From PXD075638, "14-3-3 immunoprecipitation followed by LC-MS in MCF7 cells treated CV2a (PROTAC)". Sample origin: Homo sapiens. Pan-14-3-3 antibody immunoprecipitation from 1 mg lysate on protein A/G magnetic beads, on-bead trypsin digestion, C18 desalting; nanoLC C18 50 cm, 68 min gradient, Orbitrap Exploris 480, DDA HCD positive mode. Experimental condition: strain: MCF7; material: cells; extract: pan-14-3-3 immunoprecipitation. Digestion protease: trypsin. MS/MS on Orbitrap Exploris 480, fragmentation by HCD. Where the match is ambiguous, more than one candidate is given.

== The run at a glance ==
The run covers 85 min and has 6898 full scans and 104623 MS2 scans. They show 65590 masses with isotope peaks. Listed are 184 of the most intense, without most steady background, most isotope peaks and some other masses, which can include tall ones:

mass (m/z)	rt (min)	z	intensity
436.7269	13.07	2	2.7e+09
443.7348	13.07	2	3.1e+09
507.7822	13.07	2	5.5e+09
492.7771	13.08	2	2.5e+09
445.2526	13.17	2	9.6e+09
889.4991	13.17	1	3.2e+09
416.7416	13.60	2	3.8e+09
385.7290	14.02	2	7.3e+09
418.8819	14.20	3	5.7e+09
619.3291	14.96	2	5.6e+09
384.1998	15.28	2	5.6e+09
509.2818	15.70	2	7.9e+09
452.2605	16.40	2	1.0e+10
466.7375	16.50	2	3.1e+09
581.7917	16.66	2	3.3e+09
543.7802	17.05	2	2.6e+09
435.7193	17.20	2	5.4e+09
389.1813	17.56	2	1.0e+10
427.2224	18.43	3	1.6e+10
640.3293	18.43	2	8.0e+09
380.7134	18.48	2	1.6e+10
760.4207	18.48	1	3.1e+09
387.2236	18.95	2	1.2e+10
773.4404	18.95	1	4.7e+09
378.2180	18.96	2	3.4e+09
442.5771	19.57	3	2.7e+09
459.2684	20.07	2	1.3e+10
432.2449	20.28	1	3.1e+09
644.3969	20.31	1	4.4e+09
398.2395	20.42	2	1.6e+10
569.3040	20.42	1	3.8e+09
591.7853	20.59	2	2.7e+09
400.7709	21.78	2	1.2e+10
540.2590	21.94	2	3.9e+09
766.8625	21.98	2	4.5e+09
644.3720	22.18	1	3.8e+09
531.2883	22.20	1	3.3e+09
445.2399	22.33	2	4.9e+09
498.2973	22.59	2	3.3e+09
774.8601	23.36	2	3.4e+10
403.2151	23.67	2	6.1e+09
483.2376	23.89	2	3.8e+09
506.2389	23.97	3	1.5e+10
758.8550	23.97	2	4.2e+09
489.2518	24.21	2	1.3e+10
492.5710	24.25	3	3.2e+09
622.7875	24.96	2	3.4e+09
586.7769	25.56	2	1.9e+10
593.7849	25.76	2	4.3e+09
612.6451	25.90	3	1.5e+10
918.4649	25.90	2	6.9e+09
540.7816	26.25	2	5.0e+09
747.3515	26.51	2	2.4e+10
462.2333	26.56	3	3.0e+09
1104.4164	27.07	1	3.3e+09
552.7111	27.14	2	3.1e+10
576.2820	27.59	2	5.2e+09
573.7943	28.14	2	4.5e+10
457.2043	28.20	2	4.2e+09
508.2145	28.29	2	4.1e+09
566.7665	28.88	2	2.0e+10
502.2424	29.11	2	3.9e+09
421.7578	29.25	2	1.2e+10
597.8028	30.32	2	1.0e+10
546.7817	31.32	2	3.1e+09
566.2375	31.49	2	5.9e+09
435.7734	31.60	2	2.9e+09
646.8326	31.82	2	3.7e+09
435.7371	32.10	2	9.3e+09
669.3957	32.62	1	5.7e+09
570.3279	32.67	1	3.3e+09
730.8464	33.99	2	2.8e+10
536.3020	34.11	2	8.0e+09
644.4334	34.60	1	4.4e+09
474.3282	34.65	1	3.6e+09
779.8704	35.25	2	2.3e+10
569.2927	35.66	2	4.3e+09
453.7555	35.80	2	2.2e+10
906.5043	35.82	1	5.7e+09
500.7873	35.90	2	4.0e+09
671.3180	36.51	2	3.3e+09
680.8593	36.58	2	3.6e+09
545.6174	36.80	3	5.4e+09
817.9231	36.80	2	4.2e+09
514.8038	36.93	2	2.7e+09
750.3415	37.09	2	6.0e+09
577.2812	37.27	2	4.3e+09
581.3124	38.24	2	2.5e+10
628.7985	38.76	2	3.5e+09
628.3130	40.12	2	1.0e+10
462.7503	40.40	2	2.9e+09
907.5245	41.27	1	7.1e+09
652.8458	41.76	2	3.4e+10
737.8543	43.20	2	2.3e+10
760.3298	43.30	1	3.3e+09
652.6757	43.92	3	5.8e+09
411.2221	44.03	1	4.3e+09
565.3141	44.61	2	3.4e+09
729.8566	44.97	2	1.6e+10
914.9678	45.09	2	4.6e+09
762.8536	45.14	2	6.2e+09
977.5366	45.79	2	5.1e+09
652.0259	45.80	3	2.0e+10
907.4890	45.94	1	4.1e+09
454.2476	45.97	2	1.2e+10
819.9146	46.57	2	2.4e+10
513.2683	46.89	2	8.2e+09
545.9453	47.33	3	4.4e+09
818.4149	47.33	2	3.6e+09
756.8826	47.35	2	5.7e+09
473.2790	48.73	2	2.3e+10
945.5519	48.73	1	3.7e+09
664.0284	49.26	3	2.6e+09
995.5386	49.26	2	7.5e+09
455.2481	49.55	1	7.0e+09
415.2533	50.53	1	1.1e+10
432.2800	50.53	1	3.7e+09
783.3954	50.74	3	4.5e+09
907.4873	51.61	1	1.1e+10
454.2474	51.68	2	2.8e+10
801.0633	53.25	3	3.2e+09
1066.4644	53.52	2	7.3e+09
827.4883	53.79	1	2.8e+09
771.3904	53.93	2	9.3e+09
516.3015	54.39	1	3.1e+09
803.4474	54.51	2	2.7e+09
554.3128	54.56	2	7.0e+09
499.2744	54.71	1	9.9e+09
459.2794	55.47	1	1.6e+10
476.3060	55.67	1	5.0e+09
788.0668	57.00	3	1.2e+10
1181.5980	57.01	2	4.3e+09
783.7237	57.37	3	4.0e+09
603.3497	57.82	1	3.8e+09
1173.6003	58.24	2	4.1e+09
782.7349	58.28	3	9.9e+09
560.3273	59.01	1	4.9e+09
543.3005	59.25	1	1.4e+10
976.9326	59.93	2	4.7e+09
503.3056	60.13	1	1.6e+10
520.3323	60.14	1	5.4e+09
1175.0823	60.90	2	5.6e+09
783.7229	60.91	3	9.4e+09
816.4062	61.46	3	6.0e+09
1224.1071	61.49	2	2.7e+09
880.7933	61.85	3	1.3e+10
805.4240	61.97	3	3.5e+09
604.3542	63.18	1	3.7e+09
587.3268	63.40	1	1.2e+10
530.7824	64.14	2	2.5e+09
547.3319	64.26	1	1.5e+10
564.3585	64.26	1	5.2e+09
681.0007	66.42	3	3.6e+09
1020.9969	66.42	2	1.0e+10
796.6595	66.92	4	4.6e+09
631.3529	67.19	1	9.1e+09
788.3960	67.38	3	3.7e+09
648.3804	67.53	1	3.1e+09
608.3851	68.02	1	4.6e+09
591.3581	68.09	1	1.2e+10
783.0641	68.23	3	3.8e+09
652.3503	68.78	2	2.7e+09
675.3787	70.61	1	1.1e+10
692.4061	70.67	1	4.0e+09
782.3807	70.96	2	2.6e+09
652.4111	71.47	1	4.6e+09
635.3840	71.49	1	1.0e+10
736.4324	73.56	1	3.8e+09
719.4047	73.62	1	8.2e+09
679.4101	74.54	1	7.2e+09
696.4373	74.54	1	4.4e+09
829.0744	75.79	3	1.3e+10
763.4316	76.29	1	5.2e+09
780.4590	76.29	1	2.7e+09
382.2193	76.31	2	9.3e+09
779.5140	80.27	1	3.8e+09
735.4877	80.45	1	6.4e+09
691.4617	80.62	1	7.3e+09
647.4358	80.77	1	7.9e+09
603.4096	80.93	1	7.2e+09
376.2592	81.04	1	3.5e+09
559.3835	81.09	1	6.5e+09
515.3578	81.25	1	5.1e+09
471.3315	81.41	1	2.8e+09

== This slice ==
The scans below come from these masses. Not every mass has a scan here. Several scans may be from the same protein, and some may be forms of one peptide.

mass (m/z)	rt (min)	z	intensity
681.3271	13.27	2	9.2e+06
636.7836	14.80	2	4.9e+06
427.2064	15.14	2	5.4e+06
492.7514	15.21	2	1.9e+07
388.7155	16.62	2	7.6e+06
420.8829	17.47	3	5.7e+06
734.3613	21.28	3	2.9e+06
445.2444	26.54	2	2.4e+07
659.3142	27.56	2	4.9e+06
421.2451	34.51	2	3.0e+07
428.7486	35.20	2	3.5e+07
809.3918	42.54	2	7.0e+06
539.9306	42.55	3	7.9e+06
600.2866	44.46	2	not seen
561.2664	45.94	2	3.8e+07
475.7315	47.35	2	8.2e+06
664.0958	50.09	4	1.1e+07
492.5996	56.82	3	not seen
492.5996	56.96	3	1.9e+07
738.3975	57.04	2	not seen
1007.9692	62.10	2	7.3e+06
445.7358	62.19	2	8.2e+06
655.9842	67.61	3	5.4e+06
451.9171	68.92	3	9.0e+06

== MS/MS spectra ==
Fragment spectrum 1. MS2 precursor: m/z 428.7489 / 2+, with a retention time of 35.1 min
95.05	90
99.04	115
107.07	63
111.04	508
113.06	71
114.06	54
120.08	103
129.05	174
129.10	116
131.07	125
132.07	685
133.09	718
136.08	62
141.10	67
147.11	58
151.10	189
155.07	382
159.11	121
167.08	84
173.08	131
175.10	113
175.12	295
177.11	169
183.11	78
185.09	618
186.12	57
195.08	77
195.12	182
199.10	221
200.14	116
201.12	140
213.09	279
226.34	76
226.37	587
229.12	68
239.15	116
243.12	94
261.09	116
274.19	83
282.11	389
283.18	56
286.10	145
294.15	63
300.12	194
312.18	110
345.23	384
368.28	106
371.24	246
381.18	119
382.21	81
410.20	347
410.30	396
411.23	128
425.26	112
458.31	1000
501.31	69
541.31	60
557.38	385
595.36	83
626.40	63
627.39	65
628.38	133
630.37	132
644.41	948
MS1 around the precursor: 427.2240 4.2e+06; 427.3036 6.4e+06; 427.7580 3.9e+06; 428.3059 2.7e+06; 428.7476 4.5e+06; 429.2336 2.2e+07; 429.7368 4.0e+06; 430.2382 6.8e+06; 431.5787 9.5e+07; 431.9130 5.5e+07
Matches:
* DPSVLAVR - 0.99
Fragment matches:
175.12 y1
185.09 a2
195.08 b2-H2O
213.09 b2
274.19 y2
282.11 b3-H2O
300.12 b3
345.23 y3
371.24 y7++
381.18 b4-H2O
458.31 y4
557.38 y5
626.40 y6-H2O
627.39 y6-NH3
644.41 y6

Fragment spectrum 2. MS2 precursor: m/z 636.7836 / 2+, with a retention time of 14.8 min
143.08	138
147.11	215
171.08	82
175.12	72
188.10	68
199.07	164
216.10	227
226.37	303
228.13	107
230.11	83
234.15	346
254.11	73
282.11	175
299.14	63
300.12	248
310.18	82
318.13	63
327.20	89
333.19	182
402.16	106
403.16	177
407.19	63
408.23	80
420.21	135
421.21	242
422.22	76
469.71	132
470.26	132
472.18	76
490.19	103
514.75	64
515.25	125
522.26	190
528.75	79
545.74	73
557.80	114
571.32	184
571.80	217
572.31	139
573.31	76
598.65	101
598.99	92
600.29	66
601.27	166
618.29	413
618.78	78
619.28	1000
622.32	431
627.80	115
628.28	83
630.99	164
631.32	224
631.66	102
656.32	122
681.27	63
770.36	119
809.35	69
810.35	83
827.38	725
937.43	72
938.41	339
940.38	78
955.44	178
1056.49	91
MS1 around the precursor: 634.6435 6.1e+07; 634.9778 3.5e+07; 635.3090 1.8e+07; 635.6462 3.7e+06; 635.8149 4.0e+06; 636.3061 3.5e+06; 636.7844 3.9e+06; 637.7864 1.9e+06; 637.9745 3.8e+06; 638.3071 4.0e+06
Matches:
* [Acetyl]-SSTQGNGEHWK - 0.99
Fragment matches:
147.11 y1
199.07 b2-H2O
300.12 b3-H2O
318.13 b3
333.19 y2
469.71 y8-NH3++
528.75 y9++
628.28 parent-NH3++
656.32 y5
770.36 y6
827.38 y7
937.43 y8-H2O
938.41 y8-NH3
940.38 b9
955.44 y8
1056.49 y9

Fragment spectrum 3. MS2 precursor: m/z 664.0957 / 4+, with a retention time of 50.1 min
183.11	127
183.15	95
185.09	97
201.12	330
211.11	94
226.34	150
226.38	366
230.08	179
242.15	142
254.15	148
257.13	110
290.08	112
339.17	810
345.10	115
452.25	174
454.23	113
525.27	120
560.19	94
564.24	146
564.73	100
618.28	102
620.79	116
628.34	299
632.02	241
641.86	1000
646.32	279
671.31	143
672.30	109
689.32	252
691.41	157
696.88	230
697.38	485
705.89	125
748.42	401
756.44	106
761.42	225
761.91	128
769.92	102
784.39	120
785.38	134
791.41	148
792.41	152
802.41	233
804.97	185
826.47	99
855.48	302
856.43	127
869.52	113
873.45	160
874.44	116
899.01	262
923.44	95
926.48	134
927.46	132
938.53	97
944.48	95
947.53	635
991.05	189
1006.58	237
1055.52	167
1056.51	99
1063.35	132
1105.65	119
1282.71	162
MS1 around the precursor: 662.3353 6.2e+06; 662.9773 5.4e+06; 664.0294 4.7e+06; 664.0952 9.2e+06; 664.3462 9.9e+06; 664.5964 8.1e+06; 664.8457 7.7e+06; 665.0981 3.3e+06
Matches:
* TVNDDQSPSTLNYLVHLQERPVK - 0.99
Fragment matches:
183.11 b2-H2O
201.12 b2
345.10 internal-NDD
632.02 y16+++
691.41 y11++
748.42 y12++
756.44 y6
804.97 y13++
869.52 y7
899.01 y15++
938.53 y16-H2O++
947.53 y16++
991.05 y17++
1006.58 y8
1105.65 y9

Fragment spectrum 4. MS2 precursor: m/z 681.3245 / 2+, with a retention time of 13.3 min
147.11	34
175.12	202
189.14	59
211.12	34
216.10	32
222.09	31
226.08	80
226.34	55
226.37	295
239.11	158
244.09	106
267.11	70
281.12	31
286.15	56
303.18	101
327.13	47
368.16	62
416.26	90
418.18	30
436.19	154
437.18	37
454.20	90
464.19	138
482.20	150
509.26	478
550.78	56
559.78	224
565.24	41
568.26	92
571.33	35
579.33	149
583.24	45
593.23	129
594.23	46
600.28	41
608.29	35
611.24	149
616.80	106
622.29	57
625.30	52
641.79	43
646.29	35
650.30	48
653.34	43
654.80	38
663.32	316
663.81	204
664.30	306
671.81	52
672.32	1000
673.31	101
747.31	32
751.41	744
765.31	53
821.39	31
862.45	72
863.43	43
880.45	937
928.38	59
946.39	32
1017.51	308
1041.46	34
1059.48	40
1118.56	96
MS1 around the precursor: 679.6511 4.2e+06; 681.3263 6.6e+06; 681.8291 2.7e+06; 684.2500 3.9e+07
Matches:
* ENTHEATYIQR - 0.99
Fragment matches:
175.12 y1
211.12 internal-TH-CO
216.10 a2
226.08 b2-H2O
239.11 internal-TH
244.09 b2
267.11 internal-HE
286.15 y2-NH3
303.18 y2
327.13 b3-H2O
368.16 internal-THE
416.26 y3
454.20 a4
464.19 b4-H2O
482.20 b4
509.26 y8++
550.78 y9-H2O++
559.78 y9++
579.33 y4
593.23 b5-H2O
608.29 y10-NH3++
611.24 b5
616.80 y10++
672.32 parent-H2O++
751.41 y6
765.31 b7-H2O
862.45 y7-H2O
863.43 y7-NH3
880.45 y7
928.38 b8-H2O
946.39 b8
1017.51 y8
1041.46 b9-H2O
1059.48 b9
1118.56 y9

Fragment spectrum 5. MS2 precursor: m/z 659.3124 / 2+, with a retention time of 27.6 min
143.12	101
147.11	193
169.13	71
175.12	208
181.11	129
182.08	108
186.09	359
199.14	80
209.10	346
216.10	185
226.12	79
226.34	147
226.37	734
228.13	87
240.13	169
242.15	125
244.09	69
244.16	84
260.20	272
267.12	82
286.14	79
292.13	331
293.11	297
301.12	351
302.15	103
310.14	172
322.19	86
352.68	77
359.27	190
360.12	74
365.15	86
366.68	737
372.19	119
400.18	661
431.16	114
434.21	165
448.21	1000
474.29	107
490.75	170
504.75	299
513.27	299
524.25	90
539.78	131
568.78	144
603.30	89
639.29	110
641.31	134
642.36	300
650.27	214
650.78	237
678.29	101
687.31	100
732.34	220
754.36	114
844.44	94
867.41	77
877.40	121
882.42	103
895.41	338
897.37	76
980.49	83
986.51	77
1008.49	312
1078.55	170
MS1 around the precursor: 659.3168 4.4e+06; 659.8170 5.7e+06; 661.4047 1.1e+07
Matches:
* HALGSHEYIQY - 0.99
Fragment matches:
181.11 a2
182.08 y1
209.10 b2
242.15 internal-ALG
292.13 y2-H2O
293.11 y2-NH3
302.15 b6++
310.14 y2
322.19 b3
366.68 b7++
448.21 b8++
504.75 b9++
568.78 b10++
603.30 b6
732.34 b7
867.41 a8
877.40 b8-H2O
895.41 b8
980.49 a9
1008.49 b9

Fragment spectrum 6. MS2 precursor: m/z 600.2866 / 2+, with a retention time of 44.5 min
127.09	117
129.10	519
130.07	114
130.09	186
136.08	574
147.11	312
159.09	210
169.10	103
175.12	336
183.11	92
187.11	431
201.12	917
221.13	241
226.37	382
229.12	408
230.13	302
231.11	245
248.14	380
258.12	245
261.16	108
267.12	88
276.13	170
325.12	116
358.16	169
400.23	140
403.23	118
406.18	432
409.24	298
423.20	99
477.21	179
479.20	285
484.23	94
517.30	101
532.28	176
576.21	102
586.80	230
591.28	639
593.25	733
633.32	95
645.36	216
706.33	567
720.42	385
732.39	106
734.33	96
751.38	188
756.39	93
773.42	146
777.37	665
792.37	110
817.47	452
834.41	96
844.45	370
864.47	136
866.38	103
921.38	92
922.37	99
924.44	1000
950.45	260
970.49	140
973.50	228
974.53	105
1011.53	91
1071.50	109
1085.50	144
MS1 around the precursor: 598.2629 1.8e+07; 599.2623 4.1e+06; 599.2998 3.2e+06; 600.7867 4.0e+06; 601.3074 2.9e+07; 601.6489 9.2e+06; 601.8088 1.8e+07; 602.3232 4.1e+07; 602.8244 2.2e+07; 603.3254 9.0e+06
Matches:
* QFFALNGSC[Carbamidomethyl]R - 0.99
Fragment matches:
175.12 y1
248.14 a2
258.12 b2-H2O
276.13 b2
406.18 b3-NH3
423.20 b3
477.21 b4-NH3
479.20 y4
591.28 parent-H2O++
593.25 y5
706.33 y6
777.37 y7
924.44 y8
1071.50 y9

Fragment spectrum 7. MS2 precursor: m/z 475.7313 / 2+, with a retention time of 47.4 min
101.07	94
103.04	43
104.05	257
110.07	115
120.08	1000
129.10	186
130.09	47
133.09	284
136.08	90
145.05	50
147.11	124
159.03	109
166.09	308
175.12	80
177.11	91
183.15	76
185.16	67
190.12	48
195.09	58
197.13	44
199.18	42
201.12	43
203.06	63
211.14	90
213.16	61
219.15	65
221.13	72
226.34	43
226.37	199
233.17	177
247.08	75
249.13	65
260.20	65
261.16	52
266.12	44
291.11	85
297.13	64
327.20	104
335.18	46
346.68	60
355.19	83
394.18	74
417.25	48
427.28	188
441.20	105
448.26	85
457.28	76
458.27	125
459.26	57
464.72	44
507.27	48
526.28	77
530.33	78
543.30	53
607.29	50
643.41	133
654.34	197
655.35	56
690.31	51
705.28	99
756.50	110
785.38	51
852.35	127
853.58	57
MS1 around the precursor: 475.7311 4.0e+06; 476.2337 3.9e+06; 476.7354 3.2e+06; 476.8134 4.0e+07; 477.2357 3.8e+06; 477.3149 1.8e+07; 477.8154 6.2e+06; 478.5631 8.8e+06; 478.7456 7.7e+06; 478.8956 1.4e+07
Matches:
* FLGHAQMF - 0.25
* something else - 0.75
Fragment matches:
101.07 immonium Q
104.05 immonium M
110.07 immonium H
120.08 immonium F
166.09 y1
233.17 a2
261.16 b2
266.12 internal-GHA
297.13 y2
394.18 internal-GHAQ
526.28 b5
654.34 b6
690.31 y6
785.38 b7

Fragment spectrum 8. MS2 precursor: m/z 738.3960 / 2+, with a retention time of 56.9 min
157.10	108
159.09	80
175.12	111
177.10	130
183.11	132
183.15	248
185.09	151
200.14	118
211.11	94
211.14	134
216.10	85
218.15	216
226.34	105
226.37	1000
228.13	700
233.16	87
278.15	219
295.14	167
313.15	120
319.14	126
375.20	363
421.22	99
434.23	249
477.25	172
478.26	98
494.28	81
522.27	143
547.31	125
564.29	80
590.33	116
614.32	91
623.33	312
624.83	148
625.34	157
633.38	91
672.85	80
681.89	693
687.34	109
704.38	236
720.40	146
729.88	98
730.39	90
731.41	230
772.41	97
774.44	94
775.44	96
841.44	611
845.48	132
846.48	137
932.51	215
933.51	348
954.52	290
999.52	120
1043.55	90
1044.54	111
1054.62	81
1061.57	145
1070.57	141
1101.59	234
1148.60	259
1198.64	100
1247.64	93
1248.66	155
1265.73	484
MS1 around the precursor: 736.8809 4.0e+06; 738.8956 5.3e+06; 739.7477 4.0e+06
Matches:
* LNFFIHNLAQMK - 0.99
Fragment matches:
200.14 a2
211.11 b2-NH3
228.13 b2
278.15 y2
375.20 b3
421.22 y7++
477.25 y4
494.28 a4
522.27 b4
590.33 y5
624.83 y10++
625.34 y10++ isotope
704.38 y6
729.88 parent-NH3++
772.41 b6
841.44 y7
954.52 y8
1070.57 b9
1101.59 y9
1198.64 b10
1248.66 y10

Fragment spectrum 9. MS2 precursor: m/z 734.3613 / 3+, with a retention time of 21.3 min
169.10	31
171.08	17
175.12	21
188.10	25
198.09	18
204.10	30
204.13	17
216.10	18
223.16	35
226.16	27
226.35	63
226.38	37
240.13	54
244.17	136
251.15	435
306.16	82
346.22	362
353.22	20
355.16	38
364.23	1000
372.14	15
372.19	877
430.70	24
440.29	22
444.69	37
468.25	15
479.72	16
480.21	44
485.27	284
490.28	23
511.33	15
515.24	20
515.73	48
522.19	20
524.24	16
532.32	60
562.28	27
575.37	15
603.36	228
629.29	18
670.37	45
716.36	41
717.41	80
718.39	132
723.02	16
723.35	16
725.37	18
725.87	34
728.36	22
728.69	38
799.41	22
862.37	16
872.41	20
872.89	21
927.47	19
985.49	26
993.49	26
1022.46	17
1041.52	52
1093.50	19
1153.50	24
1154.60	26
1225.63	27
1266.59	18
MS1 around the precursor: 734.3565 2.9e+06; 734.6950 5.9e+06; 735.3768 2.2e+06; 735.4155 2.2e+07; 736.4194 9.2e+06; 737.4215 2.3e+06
Matches:
* QSPFHGNHAAINQC[Carbamidomethyl]QAPVPK - 0.90
Fragment matches:
188.10 a2
198.09 b2-H2O
216.10 b2
226.16 y2-H2O
244.17 y2
440.29 y4
444.69 b8-NH3++
479.72 b9-H2O++
480.21 b9-NH3++
511.33 y5
515.24 b10-H2O++
515.73 b10-NH3++
524.24 b10++
629.29 b12-NH3++
728.36 parent-H2O+++
728.69 parent-NH3+++
799.41 y7
872.89 b16-NH3++
927.47 y8
993.49 y18++
1041.52 y9
1154.60 y10
1225.63 y11

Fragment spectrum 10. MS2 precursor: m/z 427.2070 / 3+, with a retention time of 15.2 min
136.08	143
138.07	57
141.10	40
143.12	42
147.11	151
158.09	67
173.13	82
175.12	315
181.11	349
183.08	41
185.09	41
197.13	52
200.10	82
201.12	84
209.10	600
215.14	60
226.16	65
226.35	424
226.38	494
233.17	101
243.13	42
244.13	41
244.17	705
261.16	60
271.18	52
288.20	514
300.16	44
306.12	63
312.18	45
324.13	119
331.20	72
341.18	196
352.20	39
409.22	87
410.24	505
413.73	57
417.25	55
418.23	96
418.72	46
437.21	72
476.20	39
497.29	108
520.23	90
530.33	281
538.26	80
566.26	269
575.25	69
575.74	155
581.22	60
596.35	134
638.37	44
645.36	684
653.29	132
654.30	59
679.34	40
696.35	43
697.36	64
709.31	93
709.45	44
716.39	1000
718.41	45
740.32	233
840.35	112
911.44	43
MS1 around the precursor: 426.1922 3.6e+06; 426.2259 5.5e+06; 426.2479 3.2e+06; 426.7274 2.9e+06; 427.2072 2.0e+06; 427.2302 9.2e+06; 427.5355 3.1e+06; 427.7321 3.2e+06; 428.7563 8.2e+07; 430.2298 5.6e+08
Matches: none found
A peptide near this m/z would explain some peaks: HADLEIR [z=2] - y1 175.12, b2 209.10, y2 288.20, b3 324.13, y3 417.25, b4 437.21, y4 530.33, b5 566.26, y5 645.36, b6 679.34, y6 716.39

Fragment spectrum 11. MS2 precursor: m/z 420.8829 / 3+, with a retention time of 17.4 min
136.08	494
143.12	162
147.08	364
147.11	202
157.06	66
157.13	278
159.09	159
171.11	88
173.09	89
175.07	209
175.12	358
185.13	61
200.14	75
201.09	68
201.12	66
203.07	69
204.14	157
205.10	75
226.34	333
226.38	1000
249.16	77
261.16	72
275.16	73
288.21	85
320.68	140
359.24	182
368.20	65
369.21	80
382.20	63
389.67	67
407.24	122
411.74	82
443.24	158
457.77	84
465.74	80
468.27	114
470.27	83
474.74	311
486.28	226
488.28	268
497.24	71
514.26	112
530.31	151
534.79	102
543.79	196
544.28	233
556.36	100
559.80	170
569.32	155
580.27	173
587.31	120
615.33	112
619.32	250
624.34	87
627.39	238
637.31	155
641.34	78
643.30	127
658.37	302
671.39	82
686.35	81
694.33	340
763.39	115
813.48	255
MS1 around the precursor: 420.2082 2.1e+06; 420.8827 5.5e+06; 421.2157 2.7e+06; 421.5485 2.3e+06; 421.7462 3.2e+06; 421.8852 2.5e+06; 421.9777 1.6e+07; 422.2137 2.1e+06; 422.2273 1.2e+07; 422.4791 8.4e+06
Matches:
* SSDGTWARPVGK - 0.99
Fragment matches:
147.08 a2
147.11 y1
157.06 b2-H2O
159.09 immonium W
175.07 b2
204.14 y2
407.24 y7++
457.77 y8++
486.28 y9++
534.79 y10-H2O++
543.79 y10++
556.36 y5
587.31 y11++
627.39 y6
813.48 y7

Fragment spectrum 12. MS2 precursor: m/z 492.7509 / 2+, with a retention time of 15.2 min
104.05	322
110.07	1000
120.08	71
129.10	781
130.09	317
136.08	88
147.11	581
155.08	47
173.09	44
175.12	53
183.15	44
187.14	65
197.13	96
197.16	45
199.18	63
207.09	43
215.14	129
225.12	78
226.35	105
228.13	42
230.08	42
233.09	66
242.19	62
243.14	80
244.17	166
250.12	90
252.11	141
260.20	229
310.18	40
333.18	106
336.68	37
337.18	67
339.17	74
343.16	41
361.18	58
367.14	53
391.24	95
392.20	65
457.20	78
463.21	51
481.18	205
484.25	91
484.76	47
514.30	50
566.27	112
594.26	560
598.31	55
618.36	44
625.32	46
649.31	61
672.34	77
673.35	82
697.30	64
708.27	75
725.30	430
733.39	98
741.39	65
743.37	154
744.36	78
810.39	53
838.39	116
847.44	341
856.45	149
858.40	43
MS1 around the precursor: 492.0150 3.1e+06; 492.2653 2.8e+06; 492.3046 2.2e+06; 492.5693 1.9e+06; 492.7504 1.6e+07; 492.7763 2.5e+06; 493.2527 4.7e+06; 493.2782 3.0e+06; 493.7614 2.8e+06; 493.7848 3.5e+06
Matches:
* HNDNIMLK - 0.99
Fragment matches:
104.05 immonium M
110.07 immonium H
129.10 y1-H2O
130.09 y1-NH3
147.11 y1
228.13 internal-NI
230.08 internal-ND
252.11 b2
260.20 y2
343.16 internal-DNI
367.14 b3
391.24 y3
457.20 internal-NDNI
481.18 b4
566.27 a5
594.26 b5
618.36 y5
708.27 b6-NH3
725.30 b6
733.39 y6
810.39 a7
838.39 b7
847.44 y7
Further peaks fit a co-eluting peptide: KLNDAQAPK [z=2] - b2 242.19, y2 244.17, y5 514.30, b7 741.39, y7 743.37, y8 856.45

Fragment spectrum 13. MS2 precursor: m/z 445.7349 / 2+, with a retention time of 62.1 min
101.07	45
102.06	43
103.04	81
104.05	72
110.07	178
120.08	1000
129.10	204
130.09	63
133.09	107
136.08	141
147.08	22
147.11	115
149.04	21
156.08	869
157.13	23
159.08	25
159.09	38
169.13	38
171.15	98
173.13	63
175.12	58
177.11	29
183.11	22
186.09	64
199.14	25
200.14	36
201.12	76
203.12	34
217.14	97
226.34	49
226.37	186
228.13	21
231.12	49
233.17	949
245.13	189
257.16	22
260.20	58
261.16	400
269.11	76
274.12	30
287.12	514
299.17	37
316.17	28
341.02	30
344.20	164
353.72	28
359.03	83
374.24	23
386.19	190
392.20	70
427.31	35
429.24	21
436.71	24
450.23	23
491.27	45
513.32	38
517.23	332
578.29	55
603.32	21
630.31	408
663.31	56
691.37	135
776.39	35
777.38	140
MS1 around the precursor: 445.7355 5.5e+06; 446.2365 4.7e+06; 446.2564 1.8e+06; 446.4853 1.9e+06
Matches:
* LFIMVMH - 0.99
Fragment matches:
104.05 immonium M
110.07 immonium H
120.08 immonium F
156.08 y1
203.12 internal-MV-CO
217.14 internal-IM-CO
231.12 internal-MV
233.17 a2
245.13 internal-IM
261.16 b2
269.11 y2-H2O
287.12 y2
344.20 internal-IMV
374.24 b3
386.19 y3
392.20 internal-FIM
491.27 internal-FIMV
517.23 y4
630.31 y5
777.38 y6

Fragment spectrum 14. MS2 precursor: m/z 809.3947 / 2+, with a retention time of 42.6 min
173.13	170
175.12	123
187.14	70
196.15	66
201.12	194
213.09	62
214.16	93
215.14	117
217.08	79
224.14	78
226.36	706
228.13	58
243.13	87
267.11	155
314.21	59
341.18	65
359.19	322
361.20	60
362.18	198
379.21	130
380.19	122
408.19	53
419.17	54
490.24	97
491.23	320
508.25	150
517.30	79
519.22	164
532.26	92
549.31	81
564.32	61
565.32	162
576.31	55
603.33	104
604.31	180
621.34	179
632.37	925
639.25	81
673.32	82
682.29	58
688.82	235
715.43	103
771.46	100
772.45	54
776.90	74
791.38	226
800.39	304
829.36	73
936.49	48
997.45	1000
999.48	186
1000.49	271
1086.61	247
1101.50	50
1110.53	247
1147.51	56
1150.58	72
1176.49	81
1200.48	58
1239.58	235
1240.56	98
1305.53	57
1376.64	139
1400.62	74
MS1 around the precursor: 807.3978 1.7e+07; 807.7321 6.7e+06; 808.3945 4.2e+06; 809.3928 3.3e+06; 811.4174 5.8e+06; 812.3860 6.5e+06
Matches:
* QLHEIPAFYC[Carbamidomethyl]PDK - 0.99
Fragment matches:
213.09 internal-PD
214.16 a2
215.14 internal-EI-CO
224.14 b2-H2O
243.13 internal-EI
267.11 internal-HE
341.18 y3-H2O
359.19 y3
361.20 b3-H2O
362.18 b3-NH3
379.21 b3
380.19 internal-LHE
490.24 b4-H2O
491.23 b4-NH3
508.25 b4
519.22 y4
603.33 b5-H2O
604.31 b5-NH3
621.34 b5
682.29 y5
688.82 y11++
800.39 parent-H2O++
829.36 y6
936.49 b8
997.45 y8
1110.53 y9
1239.58 y10
1376.64 y11

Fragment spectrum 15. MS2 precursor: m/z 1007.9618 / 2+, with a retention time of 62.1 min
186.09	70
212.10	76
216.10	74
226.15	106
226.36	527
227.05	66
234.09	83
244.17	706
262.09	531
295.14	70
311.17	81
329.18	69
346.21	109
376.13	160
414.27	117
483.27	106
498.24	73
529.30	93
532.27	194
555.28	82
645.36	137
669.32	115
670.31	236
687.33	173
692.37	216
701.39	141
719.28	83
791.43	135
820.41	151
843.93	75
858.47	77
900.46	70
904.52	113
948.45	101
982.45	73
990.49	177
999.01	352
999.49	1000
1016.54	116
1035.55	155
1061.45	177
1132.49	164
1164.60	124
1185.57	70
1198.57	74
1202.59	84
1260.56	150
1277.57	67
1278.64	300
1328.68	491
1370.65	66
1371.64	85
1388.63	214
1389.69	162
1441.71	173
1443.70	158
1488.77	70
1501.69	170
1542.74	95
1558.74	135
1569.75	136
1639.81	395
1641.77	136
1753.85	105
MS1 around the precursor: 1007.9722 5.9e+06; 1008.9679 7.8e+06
Matches:
* TC[Carbamidomethyl]NPTYNEMLVYDGIPK - 0.90
Fragment matches:
226.15 y2-H2O
234.09 a2
244.17 y2
262.09 b2
376.13 b3
414.27 y4
529.30 y5
692.37 y6
719.28 b6-H2O
791.43 y7
820.41 y14++
904.52 y8
948.45 y16-H2O++
1035.55 y9
1164.60 y10
1278.64 y11
1441.71 y12
1542.74 y13
1639.81 y14
1753.85 y15

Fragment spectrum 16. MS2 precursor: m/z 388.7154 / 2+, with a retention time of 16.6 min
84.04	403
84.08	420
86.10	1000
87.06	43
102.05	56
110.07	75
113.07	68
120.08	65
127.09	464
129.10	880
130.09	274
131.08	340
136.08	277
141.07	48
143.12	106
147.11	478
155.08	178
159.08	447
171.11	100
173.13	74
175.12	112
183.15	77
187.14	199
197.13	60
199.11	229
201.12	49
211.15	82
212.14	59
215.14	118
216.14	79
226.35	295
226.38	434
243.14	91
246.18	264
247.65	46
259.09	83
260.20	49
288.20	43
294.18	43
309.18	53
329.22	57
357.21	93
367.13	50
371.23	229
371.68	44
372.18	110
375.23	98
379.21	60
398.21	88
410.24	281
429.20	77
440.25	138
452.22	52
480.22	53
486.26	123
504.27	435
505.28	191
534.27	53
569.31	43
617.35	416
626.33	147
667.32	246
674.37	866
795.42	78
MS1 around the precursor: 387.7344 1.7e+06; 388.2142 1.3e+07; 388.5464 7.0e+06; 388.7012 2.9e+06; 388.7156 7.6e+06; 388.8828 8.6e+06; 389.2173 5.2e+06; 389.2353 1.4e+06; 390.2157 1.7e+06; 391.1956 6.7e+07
Matches:
* TGLEEVK selected as M+1 - 0.99
Fragment matches:
84.04 immonium E-H2O
84.08 immonium K-NH3
86.10 immonium L/I
102.05 immonium E
129.10 y1-H2O
130.09 y1-NH3
131.08 a2
141.07 b2-H2O
143.12 internal-GL-CO
147.11 y1
159.08 b2
171.11 internal-GL
215.14 internal-LE-CO
243.14 internal-LE
246.18 y2
259.09 internal-EE
309.18 y5++
357.21 y3-H2O
372.18 internal-LEE
375.23 y3
379.21 parent-H2O++
429.20 internal-GLEE
486.26 y4-H2O
504.27 y4
617.35 y5
674.37 y6

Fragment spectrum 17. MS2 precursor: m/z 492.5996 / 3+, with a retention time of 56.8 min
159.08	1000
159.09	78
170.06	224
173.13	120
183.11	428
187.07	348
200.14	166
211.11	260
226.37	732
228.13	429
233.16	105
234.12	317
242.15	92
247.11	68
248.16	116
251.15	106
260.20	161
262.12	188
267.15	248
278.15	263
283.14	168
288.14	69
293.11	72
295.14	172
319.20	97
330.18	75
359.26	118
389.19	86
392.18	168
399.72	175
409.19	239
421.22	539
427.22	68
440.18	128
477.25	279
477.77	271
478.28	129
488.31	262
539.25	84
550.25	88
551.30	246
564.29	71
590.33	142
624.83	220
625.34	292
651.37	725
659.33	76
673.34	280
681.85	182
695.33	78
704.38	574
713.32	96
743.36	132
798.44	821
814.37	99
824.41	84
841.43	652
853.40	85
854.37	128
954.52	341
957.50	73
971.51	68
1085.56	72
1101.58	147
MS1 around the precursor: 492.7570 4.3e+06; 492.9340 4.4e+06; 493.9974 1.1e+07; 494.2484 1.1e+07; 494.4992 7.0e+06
The same neutral mass as scan 8, in a different charge state and at about the same time. The peaks in common include that scan's y4, y5, y6, y7, y7++, y8, y9 and y10++.
Matches:
* LNFFIHNLAQMK - 0.99
Fragment matches:
200.14 a2
211.11 b2-NH3
228.13 b2
278.15 y2
389.19 y3-NH3
409.19 internal-NFF
421.22 y7++
477.25 y4
477.77 y8++
478.28 internal-IHNL
551.30 y9++
590.33 y5
624.83 y10++
625.34 y10++ isotope
673.34 y11-NH3++
681.85 y11++
704.38 y6
824.41 y7-NH3
841.43 y7
954.52 y8
1101.58 y9
Further peaks fit a co-eluting peptide: DAFYEVLK [z=2] - b2 187.07, y2 260.20, y3 359.26, y4 488.31, y5 651.37, y6 798.44

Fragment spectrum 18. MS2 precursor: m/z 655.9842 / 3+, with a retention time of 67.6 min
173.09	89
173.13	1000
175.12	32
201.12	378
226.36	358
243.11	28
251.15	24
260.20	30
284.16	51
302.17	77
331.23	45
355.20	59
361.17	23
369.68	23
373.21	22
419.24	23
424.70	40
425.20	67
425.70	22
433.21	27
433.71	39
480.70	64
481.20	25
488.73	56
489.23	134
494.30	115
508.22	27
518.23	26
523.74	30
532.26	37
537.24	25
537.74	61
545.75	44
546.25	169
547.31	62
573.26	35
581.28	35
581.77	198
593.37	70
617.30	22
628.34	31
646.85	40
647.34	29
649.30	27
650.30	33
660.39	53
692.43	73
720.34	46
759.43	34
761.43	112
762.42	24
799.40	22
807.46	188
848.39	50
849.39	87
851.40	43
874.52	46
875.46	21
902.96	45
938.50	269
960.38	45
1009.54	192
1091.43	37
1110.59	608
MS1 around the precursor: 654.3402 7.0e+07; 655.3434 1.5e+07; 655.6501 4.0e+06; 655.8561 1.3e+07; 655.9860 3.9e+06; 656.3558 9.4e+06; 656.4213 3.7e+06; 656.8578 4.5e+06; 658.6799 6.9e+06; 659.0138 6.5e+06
Matches:
* C[Carbamidomethyl]GDDLRQDMLTLQMIR selected as M+1 - 0.90
Fragment matches:
175.12 y1
419.24 y3
480.70 b8++
547.31 y4
660.39 y5
759.43 y12++
761.43 y6
874.52 y7
902.96 y15++
960.38 b8
1091.43 b9

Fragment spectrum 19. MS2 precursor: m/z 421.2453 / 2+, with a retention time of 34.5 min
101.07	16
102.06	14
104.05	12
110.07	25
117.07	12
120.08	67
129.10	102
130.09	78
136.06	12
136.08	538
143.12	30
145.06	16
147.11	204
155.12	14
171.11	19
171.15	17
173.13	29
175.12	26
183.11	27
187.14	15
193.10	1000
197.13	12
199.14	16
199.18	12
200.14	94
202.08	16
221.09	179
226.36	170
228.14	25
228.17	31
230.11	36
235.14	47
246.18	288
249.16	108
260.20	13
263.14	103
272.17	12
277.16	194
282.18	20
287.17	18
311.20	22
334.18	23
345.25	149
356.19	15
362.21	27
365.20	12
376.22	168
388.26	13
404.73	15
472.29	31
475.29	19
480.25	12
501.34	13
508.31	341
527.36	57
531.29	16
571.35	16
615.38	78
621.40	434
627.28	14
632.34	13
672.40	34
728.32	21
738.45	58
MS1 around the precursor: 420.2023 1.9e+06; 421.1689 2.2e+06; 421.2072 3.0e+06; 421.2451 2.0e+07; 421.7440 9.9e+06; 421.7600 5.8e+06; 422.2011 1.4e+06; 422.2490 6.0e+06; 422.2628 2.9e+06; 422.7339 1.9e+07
Matches:
* GYIYVVK - 0.99
Fragment matches:
129.10 y1-H2O
130.09 y1-NH3
136.08 immonium Y
147.11 y1
171.15 internal-VV-CO
193.10 a2
199.14 internal-VV
221.09 b2
228.17 y2-H2O
235.14 internal-YV-CO
246.18 y2
249.16 internal-YI-CO
263.14 internal-YV
277.16 internal-YI
311.20 y5++
334.18 b3
345.25 y3
362.21 internal-YVV
376.22 internal-IYV
475.29 internal-IYVV
508.31 y4
621.40 y5

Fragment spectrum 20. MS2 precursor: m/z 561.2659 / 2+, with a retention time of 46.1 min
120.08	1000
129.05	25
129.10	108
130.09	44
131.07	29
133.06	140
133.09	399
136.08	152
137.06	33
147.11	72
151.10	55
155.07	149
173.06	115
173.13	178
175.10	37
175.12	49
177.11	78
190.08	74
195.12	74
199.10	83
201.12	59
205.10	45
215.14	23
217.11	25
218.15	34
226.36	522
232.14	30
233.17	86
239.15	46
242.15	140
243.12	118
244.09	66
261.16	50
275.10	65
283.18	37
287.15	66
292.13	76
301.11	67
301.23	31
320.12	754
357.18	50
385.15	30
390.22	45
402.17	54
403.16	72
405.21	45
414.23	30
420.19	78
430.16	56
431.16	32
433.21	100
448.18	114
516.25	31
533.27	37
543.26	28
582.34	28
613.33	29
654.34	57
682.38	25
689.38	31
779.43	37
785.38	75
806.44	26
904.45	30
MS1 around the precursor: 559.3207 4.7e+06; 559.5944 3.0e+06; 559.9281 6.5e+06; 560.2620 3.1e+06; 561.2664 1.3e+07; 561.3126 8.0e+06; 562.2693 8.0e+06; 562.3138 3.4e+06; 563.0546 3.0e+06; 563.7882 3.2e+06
Matches:
* FLGHAQMFGN - 0.98
Fragment matches:
120.08 immonium F
133.06 y1
173.06 y2-NH3
190.08 y2
233.17 a2
261.16 b2
320.12 y3-NH3
654.34 b6
785.38 b7

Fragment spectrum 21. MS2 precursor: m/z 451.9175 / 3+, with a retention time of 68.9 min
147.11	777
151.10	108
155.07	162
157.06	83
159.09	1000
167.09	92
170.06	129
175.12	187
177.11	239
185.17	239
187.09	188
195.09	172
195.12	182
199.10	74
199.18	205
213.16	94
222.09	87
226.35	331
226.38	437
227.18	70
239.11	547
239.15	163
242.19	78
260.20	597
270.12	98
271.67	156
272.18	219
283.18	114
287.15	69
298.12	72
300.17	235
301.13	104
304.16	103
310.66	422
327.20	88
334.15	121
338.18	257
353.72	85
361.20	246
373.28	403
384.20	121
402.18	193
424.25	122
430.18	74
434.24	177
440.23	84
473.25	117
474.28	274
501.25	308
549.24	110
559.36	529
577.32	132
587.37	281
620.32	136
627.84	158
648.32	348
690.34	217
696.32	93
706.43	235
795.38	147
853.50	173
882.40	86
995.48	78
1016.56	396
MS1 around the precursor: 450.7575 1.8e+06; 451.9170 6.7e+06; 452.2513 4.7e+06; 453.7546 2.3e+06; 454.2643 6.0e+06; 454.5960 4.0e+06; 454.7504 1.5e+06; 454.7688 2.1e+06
Matches:
* VTHYFFWLLK - 0.99
Fragment matches:
147.11 y1
159.09 immonium W
199.18 internal-LL-CO
227.18 internal-LL
239.11 internal-TH
242.19 y2-H2O
260.20 y2
271.67 y4-NH3++
272.18 internal-WL-CO
300.17 internal-WL
301.13 internal-HY
334.15 internal-FW
338.18 b3
353.72 y5++
373.28 y3
402.18 internal-THY
473.25 a4
501.25 b4
559.36 y4
620.32 a5
627.84 y9++
648.32 b5
706.43 y5
795.38 b6
853.50 y6
1016.56 y7

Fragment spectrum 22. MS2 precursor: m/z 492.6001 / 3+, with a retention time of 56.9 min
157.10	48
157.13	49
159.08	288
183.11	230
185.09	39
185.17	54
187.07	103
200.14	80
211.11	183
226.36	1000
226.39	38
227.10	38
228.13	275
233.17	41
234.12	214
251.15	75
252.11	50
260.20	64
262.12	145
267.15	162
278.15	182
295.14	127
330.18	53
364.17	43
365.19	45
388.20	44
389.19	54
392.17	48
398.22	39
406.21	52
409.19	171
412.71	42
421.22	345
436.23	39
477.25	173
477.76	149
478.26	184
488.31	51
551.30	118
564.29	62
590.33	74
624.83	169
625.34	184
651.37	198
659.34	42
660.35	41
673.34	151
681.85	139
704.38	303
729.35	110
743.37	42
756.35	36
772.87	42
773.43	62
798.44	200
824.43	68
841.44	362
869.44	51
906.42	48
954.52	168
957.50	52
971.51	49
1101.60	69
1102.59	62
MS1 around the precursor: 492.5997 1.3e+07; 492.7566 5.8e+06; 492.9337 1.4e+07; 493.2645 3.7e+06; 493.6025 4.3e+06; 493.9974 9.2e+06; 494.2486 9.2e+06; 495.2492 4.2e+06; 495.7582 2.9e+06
The same neutral mass as scan 8, at another charge and at about the same time. The peaks in common include scan 8's y2, y4, y5, y6, y7, y7++, y8 and y10++.
Matches:
* LNFFIHNLAQMK - 0.99
Fragment matches:
200.14 a2
211.11 b2-NH3
228.13 b2
278.15 y2
388.20 y3-H2O
389.19 y3-NH3
398.22 internal-FIH
406.21 y3
409.19 internal-NFF
412.71 y7-NH3++
421.22 y7++
436.23 internal-HNLA
477.25 y4
477.76 y8++
551.30 y9++
590.33 y5
624.83 y10++
625.34 y10++ isotope
673.34 y11-NH3++
681.85 y11++
704.38 y6
841.44 y7
954.52 y8

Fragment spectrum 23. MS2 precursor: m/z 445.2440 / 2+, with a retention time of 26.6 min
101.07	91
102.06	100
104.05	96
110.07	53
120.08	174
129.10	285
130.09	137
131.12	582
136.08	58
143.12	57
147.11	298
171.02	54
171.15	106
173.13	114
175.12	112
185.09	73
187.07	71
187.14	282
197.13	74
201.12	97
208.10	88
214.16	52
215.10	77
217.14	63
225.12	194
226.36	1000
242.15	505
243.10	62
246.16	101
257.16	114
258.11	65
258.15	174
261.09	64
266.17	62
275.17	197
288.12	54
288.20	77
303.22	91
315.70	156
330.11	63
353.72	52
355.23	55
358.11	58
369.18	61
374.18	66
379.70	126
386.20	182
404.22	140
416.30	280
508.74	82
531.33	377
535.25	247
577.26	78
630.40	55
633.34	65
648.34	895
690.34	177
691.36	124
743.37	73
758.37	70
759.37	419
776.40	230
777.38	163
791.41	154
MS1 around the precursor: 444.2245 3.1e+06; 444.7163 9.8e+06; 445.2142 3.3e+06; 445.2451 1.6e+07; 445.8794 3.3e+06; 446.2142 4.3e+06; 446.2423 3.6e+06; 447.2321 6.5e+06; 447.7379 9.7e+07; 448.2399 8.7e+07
Matches:
* LQLMEQK - 0.99
Fragment matches:
101.07 immonium Q
102.06 immonium E
104.05 immonium M
129.10 y1-H2O
130.09 y1-NH3
147.11 y1
214.16 a2
225.12 b2-NH3
242.15 b2
257.16 y2-H2O
258.15 y2-NH3
275.17 y2
355.23 b3
374.18 internal-LME
379.70 y6-H2O++
386.20 y3-H2O
404.22 y3
535.25 y4
648.34 y5
743.37 b6
759.37 y6-NH3
776.40 y6

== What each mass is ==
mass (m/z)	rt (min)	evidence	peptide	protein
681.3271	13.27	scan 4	ENTHEATYIQR	PIK3C2B
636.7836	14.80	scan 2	[Acetyl]-SSTQGNGEHWK	PIK3C2B
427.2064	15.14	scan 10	no label	-
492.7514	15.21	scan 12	HNDNIMLK	PIK3C2B
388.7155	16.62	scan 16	TGLEEVK selected as M+1	PIK3C2B
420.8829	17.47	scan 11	SSDGTWARPVGK	PIK3C2B
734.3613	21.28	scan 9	QSPFHGNHAAINQC[Carbamidomethyl]QAPVPK	FAM117B
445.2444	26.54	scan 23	LQLMEQK	PIK3C2B
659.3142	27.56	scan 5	HALGSHEYIQY	PIK3C2B
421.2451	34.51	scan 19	GYIYVVK	PIK3C2B
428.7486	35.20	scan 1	DPSVLAVR	PIK3C2B
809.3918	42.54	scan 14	QLHEIPAFYC[Carbamidomethyl]PDK	FAM117B
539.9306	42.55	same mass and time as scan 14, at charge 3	QLHEIPAFYC[Carbamidomethyl]PDK	FAM117B
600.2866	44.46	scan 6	QFFALNGSC[Carbamidomethyl]R	PIK3C2B
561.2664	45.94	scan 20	FLGHAQMFGN	PIK3C2B
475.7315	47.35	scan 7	FLGHAQMF (only a guess)	PIK3C2B (or a close relative), if the peptide is right
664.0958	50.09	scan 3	TVNDDQSPSTLNYLVHLQERPVK	PIK3C2B
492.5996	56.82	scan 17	LNFFIHNLAQMK	PIK3C2B
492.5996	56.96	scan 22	LNFFIHNLAQMK	PIK3C2B
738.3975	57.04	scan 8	LNFFIHNLAQMK	PIK3C2B
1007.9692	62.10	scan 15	TC[Carbamidomethyl]NPTYNEMLVYDGIPK	PIK3C2B
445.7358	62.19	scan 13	LFIMVMH	PIK3C2B (or a close relative)
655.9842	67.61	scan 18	C[Carbamidomethyl]GDDLRQDMLTLQMIR selected as M+1	PIK3C2B
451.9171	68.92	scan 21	VTHYFFWLLK	PIK3C2B

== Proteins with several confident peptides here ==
- Scans 1, 2, 3, 4, 5, 6, 8, 11, 12, 13, 15, 16, 17, 18, 19, 20, 21, 22 and 23: 17 peptides of Phosphatidylinositol 4-phosphate 3-kinase C2 domain-containing subunit beta (PIK3C2B, O00750). These scans cover residues 2-12, 439-449, 459-465, 474-496, 572-579, 950-959, 1021-1037, 1084-1099, 1197-1204, 1217-1226, 1331-1342, 1384-1390, 1394-1404, 1492-1503, 1519-1525 and 1564-1580 of its 1634 residues. 1 of the peptides could also come from a close relative. Scan 7 may belong here too.
- Scans 9 and 14: 2 peptides of Protein FAM117B (FAM117B, Q6P1L5). These scans cover residues 306-325 and 487-499 of its 589 residues.